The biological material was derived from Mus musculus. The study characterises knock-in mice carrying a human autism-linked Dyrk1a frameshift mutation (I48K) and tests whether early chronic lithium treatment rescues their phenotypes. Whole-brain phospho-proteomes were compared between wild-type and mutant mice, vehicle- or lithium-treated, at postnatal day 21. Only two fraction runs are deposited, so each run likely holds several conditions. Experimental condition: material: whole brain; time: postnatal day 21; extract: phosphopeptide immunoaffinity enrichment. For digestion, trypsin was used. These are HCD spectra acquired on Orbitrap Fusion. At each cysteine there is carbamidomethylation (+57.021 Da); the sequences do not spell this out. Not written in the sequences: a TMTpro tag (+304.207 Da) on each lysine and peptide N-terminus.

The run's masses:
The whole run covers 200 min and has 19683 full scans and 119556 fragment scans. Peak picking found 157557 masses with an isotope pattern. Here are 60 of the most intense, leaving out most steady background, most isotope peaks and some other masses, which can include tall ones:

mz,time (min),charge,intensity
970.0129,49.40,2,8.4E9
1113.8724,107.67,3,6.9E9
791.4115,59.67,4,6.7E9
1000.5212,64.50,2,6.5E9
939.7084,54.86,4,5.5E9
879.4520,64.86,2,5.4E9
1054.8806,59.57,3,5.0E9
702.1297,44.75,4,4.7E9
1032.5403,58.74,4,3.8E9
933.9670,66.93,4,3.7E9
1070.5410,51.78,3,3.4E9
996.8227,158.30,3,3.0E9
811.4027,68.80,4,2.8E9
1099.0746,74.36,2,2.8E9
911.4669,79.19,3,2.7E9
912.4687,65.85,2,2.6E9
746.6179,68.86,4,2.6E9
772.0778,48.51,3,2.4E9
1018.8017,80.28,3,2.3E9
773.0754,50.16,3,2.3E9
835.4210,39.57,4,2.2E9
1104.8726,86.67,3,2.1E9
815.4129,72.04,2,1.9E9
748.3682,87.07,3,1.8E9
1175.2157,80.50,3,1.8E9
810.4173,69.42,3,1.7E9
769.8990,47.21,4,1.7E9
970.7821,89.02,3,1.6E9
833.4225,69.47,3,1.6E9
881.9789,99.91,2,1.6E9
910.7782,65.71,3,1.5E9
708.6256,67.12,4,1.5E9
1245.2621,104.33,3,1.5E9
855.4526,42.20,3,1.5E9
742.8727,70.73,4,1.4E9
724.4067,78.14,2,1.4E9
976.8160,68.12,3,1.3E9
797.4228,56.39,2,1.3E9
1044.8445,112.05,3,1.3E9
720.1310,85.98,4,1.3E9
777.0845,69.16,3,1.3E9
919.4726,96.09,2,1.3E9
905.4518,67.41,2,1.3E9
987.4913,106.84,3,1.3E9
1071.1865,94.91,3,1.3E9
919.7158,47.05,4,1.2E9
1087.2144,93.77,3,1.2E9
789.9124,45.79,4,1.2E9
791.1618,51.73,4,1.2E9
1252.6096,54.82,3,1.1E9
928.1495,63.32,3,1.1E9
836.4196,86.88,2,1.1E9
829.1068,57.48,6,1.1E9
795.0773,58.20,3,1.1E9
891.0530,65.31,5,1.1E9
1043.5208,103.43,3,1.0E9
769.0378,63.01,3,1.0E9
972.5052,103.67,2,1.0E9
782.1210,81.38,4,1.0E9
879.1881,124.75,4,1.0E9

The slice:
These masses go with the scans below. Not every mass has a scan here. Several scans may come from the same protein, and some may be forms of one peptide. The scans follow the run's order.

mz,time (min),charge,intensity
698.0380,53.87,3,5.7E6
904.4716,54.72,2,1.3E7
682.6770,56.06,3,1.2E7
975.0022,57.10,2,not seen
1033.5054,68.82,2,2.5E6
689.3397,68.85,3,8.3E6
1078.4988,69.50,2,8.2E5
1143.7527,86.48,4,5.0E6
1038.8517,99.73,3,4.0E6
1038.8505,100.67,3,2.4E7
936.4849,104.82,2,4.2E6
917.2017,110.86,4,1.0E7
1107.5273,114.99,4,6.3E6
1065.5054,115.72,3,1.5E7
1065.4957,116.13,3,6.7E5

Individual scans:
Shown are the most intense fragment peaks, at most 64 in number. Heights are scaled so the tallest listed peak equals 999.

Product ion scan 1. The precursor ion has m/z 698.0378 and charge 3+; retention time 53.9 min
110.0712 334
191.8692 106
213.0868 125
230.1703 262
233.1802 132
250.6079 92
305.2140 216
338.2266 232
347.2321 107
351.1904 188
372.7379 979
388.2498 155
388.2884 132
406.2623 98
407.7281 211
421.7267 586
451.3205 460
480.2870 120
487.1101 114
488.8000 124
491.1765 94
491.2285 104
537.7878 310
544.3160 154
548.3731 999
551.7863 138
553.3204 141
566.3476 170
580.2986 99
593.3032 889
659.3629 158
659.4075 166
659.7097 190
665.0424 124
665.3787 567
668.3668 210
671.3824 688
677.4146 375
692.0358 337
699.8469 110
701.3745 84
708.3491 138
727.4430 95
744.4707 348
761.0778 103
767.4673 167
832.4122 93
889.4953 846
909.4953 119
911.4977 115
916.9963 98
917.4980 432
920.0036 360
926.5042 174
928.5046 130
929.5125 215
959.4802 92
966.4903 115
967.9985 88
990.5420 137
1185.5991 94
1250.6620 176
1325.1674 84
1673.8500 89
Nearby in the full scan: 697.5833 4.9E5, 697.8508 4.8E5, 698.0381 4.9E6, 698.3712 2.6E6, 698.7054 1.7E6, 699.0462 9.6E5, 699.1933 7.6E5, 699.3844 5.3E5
Top hit: TIRS(+79.97)PYTPDEPK
Est. probability: 99%
From: Amyloid-beta A4 precursor protein-binding family A member 1 (Apba1, B2RUJ5)
Fragment matches:
internal-PD 213.0868
intact tag 305.2140
b3^2+ 338.2266
b4-H3PO4^2+ 372.7379
b1 406.2623
b4^2+ 421.7267
y1 451.3205
y2 548.3731
b6^2+ 551.7863
b7-H3PO4^2+ 553.3204
b7-H2O^2+ 593.3032
b9-H3PO4^2+ 659.3629
y3-H2O 659.4075
precursor-H3PO4^3+ 665.3787
y3 677.4146
precursor-H2O^3+ 692.0358
b9^2+ 708.3491
b4-H3PO4 744.4707
y5 889.4953
y6 990.5420
b7-H2O 1185.5991
y8 1250.6620

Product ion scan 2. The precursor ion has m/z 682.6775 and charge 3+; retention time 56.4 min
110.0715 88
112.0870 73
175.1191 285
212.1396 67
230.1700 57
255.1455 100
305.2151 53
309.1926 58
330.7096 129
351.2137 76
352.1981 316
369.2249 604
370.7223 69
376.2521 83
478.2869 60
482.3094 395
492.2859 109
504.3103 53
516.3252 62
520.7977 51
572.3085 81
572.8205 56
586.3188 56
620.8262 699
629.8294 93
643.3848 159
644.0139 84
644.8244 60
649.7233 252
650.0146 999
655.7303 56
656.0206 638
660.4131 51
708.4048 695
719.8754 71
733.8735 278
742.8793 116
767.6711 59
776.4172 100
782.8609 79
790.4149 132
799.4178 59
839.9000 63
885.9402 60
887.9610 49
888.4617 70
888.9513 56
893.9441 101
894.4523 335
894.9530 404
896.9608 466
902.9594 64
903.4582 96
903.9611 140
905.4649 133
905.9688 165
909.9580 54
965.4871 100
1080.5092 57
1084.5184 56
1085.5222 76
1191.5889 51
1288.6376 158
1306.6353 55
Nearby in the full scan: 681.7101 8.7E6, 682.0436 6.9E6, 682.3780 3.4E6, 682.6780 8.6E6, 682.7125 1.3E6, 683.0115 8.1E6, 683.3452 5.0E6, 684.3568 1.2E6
Top hit: AQRPPEGMS(+79.97)PELPPR
Est. probability: 99%
From: non-specific serine/threonine protein kinase (Lmtk3, A0A3B2WCD2)
Fragment matches:
imm R-NH3 112.0870
y1 175.1191
y2-NH3 255.1455
intact tag 305.2151
b3^2+ 330.7096
y3-H2O 351.2137
y3-NH3 352.1981
y3 369.2249
b4-NH3^2+ 370.7223
b1 376.2521
y4 482.3094
b6^2+ 492.2859
b2 504.3103
b7^2+ 520.7977
b8^2+ 586.3188
b9-H3PO4^2+ 620.8262
b3-NH3 643.3848
y12-H3PO4^2+ 644.8244
precursor-H3PO4^3+ 650.0146
b3 660.4131
y6 708.4048
b11-H3PO4^2+ 733.8735
b11^2+ 782.8609
b12-H3PO4^2+ 790.4149
y9-H3PO4 965.4871
y11-H3PO4 1191.5889
y12-H3PO4 1288.6376

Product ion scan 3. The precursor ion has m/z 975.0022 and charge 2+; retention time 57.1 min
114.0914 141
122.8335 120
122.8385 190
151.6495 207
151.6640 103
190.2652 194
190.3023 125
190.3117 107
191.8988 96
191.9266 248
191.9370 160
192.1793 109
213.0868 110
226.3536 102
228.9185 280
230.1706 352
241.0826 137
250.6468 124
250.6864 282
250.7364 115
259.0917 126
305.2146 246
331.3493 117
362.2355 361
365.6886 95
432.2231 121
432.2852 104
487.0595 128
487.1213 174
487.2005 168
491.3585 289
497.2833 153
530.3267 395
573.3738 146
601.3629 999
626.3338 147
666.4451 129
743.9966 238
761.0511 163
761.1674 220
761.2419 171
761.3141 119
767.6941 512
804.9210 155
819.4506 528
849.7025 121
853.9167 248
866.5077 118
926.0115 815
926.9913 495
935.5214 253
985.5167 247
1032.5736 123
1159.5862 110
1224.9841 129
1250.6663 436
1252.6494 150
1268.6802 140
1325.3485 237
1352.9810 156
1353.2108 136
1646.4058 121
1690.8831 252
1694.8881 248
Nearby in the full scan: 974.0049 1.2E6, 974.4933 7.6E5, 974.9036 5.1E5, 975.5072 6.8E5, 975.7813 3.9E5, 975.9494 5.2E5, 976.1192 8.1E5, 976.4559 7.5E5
Top hit: GPAAPPAPS(+79.97)PGPAPGAPR
Est. probability: 90%
From: Palmitoyltransferase ZDHHC18 (Zdhhc18, Q5Y5T2)
Fragment matches:
intact tag 305.2146
b1 362.2355
y5 497.2833
b3 530.3267
b4 601.3629
y9 819.4506
b7 866.5077
precursor-H3PO4^2+ 926.0115
y11-H3PO4 985.5167
b9-H3PO4 1032.5736
y14-H3PO4 1250.6663

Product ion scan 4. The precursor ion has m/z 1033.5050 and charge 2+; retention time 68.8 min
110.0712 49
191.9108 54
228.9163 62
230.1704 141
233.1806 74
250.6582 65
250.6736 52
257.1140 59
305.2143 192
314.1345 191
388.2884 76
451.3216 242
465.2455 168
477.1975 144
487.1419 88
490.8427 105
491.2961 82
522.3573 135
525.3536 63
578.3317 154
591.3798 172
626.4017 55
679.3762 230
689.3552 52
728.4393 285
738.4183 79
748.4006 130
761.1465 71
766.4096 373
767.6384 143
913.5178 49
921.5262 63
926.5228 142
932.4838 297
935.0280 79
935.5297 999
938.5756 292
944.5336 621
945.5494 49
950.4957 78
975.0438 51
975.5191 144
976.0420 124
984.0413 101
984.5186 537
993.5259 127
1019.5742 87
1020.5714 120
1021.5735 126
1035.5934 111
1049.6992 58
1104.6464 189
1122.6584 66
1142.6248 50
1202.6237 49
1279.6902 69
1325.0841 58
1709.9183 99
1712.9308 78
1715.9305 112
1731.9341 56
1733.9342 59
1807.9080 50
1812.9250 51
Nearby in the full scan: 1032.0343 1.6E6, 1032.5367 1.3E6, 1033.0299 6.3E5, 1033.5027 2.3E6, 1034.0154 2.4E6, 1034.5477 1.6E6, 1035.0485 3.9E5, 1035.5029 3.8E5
Top hit: CLTSPS(+79.97)PIHS(+79.97)AK
Est. probability: 90%
Alternatives: CLTS(+79.97)PSPIHS(+79.97)AK (5%)
From: Isoform 11 of Dixin (Dixdc1, Q80Y83-11)
Fragment matches for the leading candidate:
imm H 110.0712
intact tag 305.2143
y1 451.3216
b1 465.2455
y2 522.3573
b2 578.3317
y3-H3PO4 591.3798
b3 679.3762
y3 689.3552
y4-H3PO4 728.4393
a4 738.4183
b4-H2O 748.4006
b4 766.4096
b6-H3PO4 932.4838
y6-H3PO4 938.5756
precursor-H3PO4^2+ 984.5186
b8-H3PO4 1142.6248
y8-H3PO4 1202.6237
b9-H3PO4 1279.6902

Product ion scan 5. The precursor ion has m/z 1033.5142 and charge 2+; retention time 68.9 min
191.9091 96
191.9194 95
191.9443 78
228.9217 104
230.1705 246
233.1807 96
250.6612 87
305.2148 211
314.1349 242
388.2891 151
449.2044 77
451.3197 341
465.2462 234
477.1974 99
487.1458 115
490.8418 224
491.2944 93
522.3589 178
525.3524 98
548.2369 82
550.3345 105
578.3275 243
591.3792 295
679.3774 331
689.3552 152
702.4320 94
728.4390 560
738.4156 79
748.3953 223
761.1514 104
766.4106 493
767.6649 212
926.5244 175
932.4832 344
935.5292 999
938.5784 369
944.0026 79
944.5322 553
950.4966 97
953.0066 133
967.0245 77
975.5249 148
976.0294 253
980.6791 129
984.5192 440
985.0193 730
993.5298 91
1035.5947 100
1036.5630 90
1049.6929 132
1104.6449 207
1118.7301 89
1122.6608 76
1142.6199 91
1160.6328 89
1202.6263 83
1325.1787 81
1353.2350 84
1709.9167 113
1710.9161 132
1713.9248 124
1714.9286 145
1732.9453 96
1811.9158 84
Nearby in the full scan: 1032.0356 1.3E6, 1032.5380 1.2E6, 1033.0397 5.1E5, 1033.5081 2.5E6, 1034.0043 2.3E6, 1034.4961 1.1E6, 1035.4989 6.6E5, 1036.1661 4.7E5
Same precursor as scan 4 and at about the same time. Recurring here: scan 4's b1, b2, b3, b4, y1, y2 and y3.
Top hit: CLTSPS(+79.97)PIHS(+79.97)AK
Est. probability: 95%
From: Isoform 11 of Dixin (Dixdc1, Q80Y83-11)
Fragment matches:
intact tag 305.2148
y1 451.3197
b1 465.2462
y2 522.3589
a2 550.3345
b2 578.3275
y3-H3PO4 591.3792
b3 679.3774
y3 689.3552
y4-H3PO4 728.4390
a4 738.4156
b4-H2O 748.3953
b4 766.4106
b6-H3PO4 932.4832
y6-H3PO4 938.5784
precursor-H3PO4^2+ 984.5192
precursor-H3PO4^2+ 13C 985.0193
y6 1036.5630
b8-H3PO4 1142.6199
y8-H3PO4 1202.6263

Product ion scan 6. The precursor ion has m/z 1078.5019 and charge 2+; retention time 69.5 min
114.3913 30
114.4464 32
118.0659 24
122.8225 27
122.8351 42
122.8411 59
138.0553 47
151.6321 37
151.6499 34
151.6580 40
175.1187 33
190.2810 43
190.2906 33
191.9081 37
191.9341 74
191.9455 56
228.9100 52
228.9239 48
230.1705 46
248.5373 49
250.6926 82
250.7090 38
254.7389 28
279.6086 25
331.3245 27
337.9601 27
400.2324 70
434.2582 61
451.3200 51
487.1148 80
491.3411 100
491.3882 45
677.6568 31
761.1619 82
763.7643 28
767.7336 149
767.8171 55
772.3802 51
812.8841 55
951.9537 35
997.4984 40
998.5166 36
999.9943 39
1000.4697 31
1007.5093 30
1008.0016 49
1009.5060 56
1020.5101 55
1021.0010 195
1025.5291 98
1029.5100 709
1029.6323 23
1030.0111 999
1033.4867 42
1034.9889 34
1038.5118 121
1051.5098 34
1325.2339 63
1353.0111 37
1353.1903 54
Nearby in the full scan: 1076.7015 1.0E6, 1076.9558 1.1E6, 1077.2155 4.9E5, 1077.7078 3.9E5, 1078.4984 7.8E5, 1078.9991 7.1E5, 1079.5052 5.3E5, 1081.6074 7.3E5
Top hit: EWGGTES(+79.97)PRGWEAGPR
Est. probability: 80%
Alternatives: EWGGT(+79.97)ESPRGWEAGPR (10%)
From: non-specific serine/threonine protein kinase (Lmtk3, A0A3B2WCD2)
Fragment matches for the leading candidate:
y1 175.1187
y4 400.2324
b1 434.2582
y7 772.3802
y15-H3PO4^2+ 812.8841
y9-H2O 1007.5093
y9 1025.5291
precursor-H3PO4^2+ 1029.5100
precursor-H3PO4^2+ 13C 1030.0111
b7-H3PO4 1033.4867

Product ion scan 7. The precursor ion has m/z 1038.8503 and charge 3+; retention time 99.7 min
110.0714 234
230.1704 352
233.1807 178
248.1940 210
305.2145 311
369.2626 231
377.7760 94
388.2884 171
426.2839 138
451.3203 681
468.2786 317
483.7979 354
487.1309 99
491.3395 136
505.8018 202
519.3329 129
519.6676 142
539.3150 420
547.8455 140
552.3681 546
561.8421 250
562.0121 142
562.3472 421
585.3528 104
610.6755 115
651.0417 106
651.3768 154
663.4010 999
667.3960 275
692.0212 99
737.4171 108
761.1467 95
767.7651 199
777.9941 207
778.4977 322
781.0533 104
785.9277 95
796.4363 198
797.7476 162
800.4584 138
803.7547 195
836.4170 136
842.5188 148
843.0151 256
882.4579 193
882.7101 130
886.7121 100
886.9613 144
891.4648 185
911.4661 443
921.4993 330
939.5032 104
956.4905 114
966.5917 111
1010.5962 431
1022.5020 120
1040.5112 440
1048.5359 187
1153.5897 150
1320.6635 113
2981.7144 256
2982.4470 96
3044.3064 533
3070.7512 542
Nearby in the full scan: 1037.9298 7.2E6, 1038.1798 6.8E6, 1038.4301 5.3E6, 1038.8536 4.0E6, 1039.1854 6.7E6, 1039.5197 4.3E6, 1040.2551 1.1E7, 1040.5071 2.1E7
Top hit: YAPTTT(+79.97)PSPEDGFEVQPLHPDK
Est. probability: 50%
Alternatives: YAPTT(+79.97)TPSPEDGFEVQPLHPDK (20%); YAPTTTPS(+79.97)PEDGFEVQPLHPDK (15%)
From: Sodium- and chloride-dependent glycine transporter 1 (Slc6a9, P28571)
Fragment matches for the leading candidate:
imm H 110.0714
intact tag 305.2145
y1 451.3203
b1 468.2786
y6^2+ 505.8018
b2 539.3150
y3 663.4010
b4 737.4171
y11^2+ 785.9277
y4 800.4584
b6-H3PO4 921.4993
y14^2+ 956.4905
y6 1010.5962
y16^2+ 1048.5359

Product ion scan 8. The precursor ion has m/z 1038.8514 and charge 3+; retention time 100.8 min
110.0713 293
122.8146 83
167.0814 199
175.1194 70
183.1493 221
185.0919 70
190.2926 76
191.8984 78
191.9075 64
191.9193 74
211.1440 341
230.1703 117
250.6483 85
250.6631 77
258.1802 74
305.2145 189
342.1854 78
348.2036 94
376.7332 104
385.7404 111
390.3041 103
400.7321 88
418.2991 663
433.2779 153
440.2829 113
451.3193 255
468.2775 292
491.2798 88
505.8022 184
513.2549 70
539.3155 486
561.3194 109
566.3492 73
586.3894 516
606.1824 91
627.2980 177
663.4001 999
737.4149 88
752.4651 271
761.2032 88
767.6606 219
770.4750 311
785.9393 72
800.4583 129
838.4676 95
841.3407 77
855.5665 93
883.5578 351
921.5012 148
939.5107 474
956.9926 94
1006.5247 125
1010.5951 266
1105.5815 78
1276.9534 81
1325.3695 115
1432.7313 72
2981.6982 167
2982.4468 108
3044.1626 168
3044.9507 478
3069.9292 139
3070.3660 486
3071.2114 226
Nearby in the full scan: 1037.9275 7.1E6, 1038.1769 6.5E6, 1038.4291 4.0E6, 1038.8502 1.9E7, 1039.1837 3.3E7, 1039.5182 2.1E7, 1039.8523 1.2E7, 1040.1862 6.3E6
Top hit: YAPTTTPS(+79.97)PEDGFEVQPLHPDK
Est. probability: 98%
From: Sodium- and chloride-dependent glycine transporter 1 (Slc6a9, P28571)
Fragment matches:
imm H 110.0713
intact tag 305.2145
internal-PLH 348.2036
y4^2+ 400.7321
a1 440.2829
y1 451.3193
b1 468.2775
y6^2+ 505.8022
b2 539.3155
y7-NH3^2+ 561.3194
y2 566.3492
internal-PS(+79.97)PED 606.1824
y3 663.4001
b4 737.4149
y4 800.4583
b5 838.4676
b6-H2O 921.5012
b6 939.5107
y6 1010.5951
b8-H3PO4 1105.5815

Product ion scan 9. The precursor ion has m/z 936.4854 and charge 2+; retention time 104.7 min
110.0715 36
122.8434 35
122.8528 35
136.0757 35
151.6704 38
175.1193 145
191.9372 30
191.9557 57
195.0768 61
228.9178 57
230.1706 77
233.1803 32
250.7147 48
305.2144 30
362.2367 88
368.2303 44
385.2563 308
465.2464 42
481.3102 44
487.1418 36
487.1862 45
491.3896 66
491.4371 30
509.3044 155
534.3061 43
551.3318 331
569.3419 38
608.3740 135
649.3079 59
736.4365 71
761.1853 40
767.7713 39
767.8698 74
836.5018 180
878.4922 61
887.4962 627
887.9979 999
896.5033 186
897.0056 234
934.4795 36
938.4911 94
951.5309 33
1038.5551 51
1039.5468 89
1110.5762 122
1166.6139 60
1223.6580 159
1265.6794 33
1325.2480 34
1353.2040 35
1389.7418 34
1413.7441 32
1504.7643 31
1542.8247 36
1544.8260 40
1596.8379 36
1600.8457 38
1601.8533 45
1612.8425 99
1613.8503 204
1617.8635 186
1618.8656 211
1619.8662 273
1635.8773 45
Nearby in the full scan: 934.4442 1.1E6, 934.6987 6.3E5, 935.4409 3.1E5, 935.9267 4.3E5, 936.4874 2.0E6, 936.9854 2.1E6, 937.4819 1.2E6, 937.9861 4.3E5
Top hit: GFVQSDTALPS(+79.97)PIR
Est. probability: 99%
From: Palmitoyltransferase ZDHHC18 (Zdhhc18, Q5Y5T2)
Fragment matches:
y1 175.1193
intact tag 305.2144
b1 362.2367
y3-NH3 368.2303
y3 385.2563
a2 481.3102
b2 509.3044
y5-H3PO4 551.3318
b3 608.3740
y5 649.3079
b4 736.4365
y8-H3PO4 836.5018
precursor-H3PO4^2+ 887.4962
precursor-H3PO4^2+ 13C 887.9979
y8 934.4795
b6 938.4911
y9-H3PO4 951.5309
y10-H3PO4 1038.5551
b7 1039.5468
b8 1110.5762
y11-H3PO4 1166.6139
b9 1223.6580
y12-H3PO4 1265.6794
b11-H3PO4 1389.7418

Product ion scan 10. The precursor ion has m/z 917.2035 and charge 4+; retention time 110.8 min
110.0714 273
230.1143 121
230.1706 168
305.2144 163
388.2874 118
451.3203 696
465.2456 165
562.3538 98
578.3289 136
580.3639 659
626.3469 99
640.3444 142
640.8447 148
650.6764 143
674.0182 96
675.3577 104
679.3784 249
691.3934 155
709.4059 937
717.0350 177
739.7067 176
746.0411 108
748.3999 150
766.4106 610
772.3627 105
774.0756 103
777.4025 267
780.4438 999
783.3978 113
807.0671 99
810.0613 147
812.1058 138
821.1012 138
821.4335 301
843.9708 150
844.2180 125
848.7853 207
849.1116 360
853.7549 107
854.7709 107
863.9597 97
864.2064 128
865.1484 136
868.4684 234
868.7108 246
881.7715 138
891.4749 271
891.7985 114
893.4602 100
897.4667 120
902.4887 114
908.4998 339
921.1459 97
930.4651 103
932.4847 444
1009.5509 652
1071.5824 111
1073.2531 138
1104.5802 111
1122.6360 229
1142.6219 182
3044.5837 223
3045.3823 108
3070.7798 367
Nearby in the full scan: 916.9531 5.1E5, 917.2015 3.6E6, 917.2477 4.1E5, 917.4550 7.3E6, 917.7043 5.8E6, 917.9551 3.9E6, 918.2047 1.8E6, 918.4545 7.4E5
Top hit: CLTSPS(+79.97)PIHSAKS(+79.97)ES(+79.97)IITQAEEK
Est. probability: 35%
Alternatives: CLTSPS(+79.97)PIHS(+79.97)AKS(+79.97)ESIITQAEEK (30%); CLTSPS(+79.97)PIHS(+79.97)AKSES(+79.97)IITQAEEK (30%)
From: Isoform 11 of Dixin (Dixdc1, Q80Y83-11)
Fragment matches for the leading candidate:
imm H 110.0714
internal-TQ 230.1143
intact tag 305.2144
y1 451.3203
b1 465.2456
y2-H2O 562.3538
b2 578.3289
y2 580.3639
b9-H3PO4^2+ 640.3444
b9-H3PO4^2+ 13C 640.8447
b3 679.3784
y3-H2O 691.3934
y3 709.4059
b4-H2O 748.3999
b4 766.4106
y4 780.4438
y5-NH3 891.4749
y5 908.4998
b6-H3PO4 932.4847
y6 1009.5509
y7 1122.6360
b8-H3PO4 1142.6219

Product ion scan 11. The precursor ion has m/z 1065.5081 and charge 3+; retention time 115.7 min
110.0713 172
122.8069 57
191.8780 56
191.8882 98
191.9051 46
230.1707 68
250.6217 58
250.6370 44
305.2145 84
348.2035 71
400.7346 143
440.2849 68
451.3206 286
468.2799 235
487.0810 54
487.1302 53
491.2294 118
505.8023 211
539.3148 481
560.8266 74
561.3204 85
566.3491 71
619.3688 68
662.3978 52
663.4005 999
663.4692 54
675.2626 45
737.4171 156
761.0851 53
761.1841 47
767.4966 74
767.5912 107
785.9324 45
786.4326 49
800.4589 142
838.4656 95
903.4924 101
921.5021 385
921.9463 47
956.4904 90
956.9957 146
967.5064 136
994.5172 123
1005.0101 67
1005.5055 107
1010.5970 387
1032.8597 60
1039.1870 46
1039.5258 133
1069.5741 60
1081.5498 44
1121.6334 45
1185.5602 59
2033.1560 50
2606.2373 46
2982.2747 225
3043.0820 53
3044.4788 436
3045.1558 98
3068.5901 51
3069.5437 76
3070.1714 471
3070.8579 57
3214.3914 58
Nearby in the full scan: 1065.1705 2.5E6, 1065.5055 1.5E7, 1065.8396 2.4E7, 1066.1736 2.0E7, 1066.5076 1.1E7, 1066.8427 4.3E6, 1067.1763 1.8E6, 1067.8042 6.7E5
Compared with scan 8, this peptide measures about 79.97 Da heavier. Recurring here: that scan's b5, y1, y2, y3, y4, y4^2+, y6 and y6^2+.
Top hit: YAPTTT(+79.97)PS(+79.97)PEDGFEVQPLHPDK
Est. probability: 98%
From: Sodium- and chloride-dependent glycine transporter 1 (Slc6a9, P28571)
Fragment matches:
imm H 110.0713
intact tag 305.2145
internal-PLH 348.2035
y4^2+ 400.7346
a1 440.2849
y1 451.3206
b1 468.2799
y6^2+ 505.8023
b2 539.3148
y7-H2O^2+ 560.8266
y7-NH3^2+ 561.3204
y2 566.3491
y8^2+ 619.3688
y3 663.4005
internal-PEDGFE 675.2626
b4 737.4171
y11^2+ 785.9324
y11^2+ 13C 786.4326
y4 800.4589
b5 838.4656
b6-H3PO4 921.5021
y14^2+ 956.4904
y14^2+ 13C 956.9957
y6 1010.5970
y16-H3PO4^2+ 1039.5258
y7-NH3 1121.6334
b8-H3PO4 1185.5602

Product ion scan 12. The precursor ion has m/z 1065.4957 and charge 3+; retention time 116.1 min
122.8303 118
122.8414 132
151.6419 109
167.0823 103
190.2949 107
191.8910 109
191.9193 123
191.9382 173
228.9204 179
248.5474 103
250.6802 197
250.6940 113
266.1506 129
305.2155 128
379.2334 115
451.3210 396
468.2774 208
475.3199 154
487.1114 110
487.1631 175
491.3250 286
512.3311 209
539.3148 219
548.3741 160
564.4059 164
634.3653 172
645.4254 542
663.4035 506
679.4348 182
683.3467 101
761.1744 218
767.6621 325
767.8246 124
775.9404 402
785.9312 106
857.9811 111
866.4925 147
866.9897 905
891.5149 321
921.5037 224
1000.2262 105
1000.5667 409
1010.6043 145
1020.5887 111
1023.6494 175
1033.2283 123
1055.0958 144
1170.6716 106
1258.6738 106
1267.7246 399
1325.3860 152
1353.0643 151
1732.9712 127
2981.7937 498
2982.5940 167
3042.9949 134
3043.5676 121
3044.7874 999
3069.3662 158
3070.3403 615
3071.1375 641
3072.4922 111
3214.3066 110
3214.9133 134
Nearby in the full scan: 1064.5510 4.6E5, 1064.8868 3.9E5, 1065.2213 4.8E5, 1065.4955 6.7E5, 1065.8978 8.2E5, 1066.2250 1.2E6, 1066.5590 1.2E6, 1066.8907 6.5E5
Top hit: YAPTTT(+79.97)PS(+79.97)PEDGFEVQPLHPDK
Est. probability: 45%
Alternatives: YAPT(+79.97)TTPS(+79.97)PEDGFEVQPLHPDK (25%); YAPTT(+79.97)TPS(+79.97)PEDGFEVQPLHPDK (20%)
From: Sodium- and chloride-dependent glycine transporter 1 (Slc6a9, P28571)
Fragment matches for the leading candidate:
intact tag 305.2155
y1 451.3210
b1 468.2774
b2 539.3148
y3 663.4035
y11^2+ 785.9312
b6-H3PO4 921.5037
y6 1010.6043

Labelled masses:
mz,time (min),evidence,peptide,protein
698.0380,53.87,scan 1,TIRS(+79.97)PYTPDEPK,Apba1
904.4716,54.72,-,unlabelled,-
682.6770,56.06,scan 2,AQRPPEGMS(+79.97)PELPPR,Lmtk3
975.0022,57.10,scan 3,GPAAPPAPS(+79.97)PGPAPGAPR,Zdhhc18
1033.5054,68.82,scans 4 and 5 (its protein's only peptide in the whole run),CLTSPS(+79.97)PIHS(+79.97)AK,Dixdc1 (rests on one peptide)
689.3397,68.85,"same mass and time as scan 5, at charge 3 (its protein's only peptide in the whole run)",CLTSPS(+79.97)PIHS(+79.97)AK,Dixdc1 (rests on one peptide)
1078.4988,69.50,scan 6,EWGGTES(+79.97)PRGWEAGPR (site uncertain),Lmtk3
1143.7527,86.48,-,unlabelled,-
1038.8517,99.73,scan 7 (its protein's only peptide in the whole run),YAPTTT(+79.97)PSPEDGFEVQPLHPDK (site uncertain),Slc6a9 (rests on one peptide)
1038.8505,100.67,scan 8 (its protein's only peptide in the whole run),YAPTTTPS(+79.97)PEDGFEVQPLHPDK,Slc6a9 (rests on one peptide)
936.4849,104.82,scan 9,GFVQSDTALPS(+79.97)PIR,Zdhhc18
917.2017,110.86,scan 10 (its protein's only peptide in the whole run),CLTSPS(+79.97)PIHSAKS(+79.97)ES(+79.97)IITQAEEK (site uncertain),Dixdc1 (rests on one peptide)
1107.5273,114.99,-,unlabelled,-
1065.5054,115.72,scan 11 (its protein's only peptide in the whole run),YAPTTT(+79.97)PS(+79.97)PEDGFEVQPLHPDK,Slc6a9 (rests on one peptide)
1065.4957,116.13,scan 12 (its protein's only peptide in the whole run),YAPTTT(+79.97)PS(+79.97)PEDGFEVQPLHPDK (site uncertain),Slc6a9 (rests on one peptide)

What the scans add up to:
- Scans 2 and 6: 2 peptides of non-specific serine/threonine protein kinase (Lmtk3, A0A3B2WCD2). These scans cover residues 224-238 and 1013-1028 of its 1446 residues.
- Scans 3 and 9: 2 peptides of Palmitoyltransferase ZDHHC18 (Zdhhc18, Q5Y5T2). These scans cover residues 26-43 and 348-361 of its 380 residues.
- Scans 4, 5 and 10: 2 peptides of Isoform 11 of Dixin (Dixdc1, Q80Y83-11). These scans cover residues 8-30 of its 474 residues.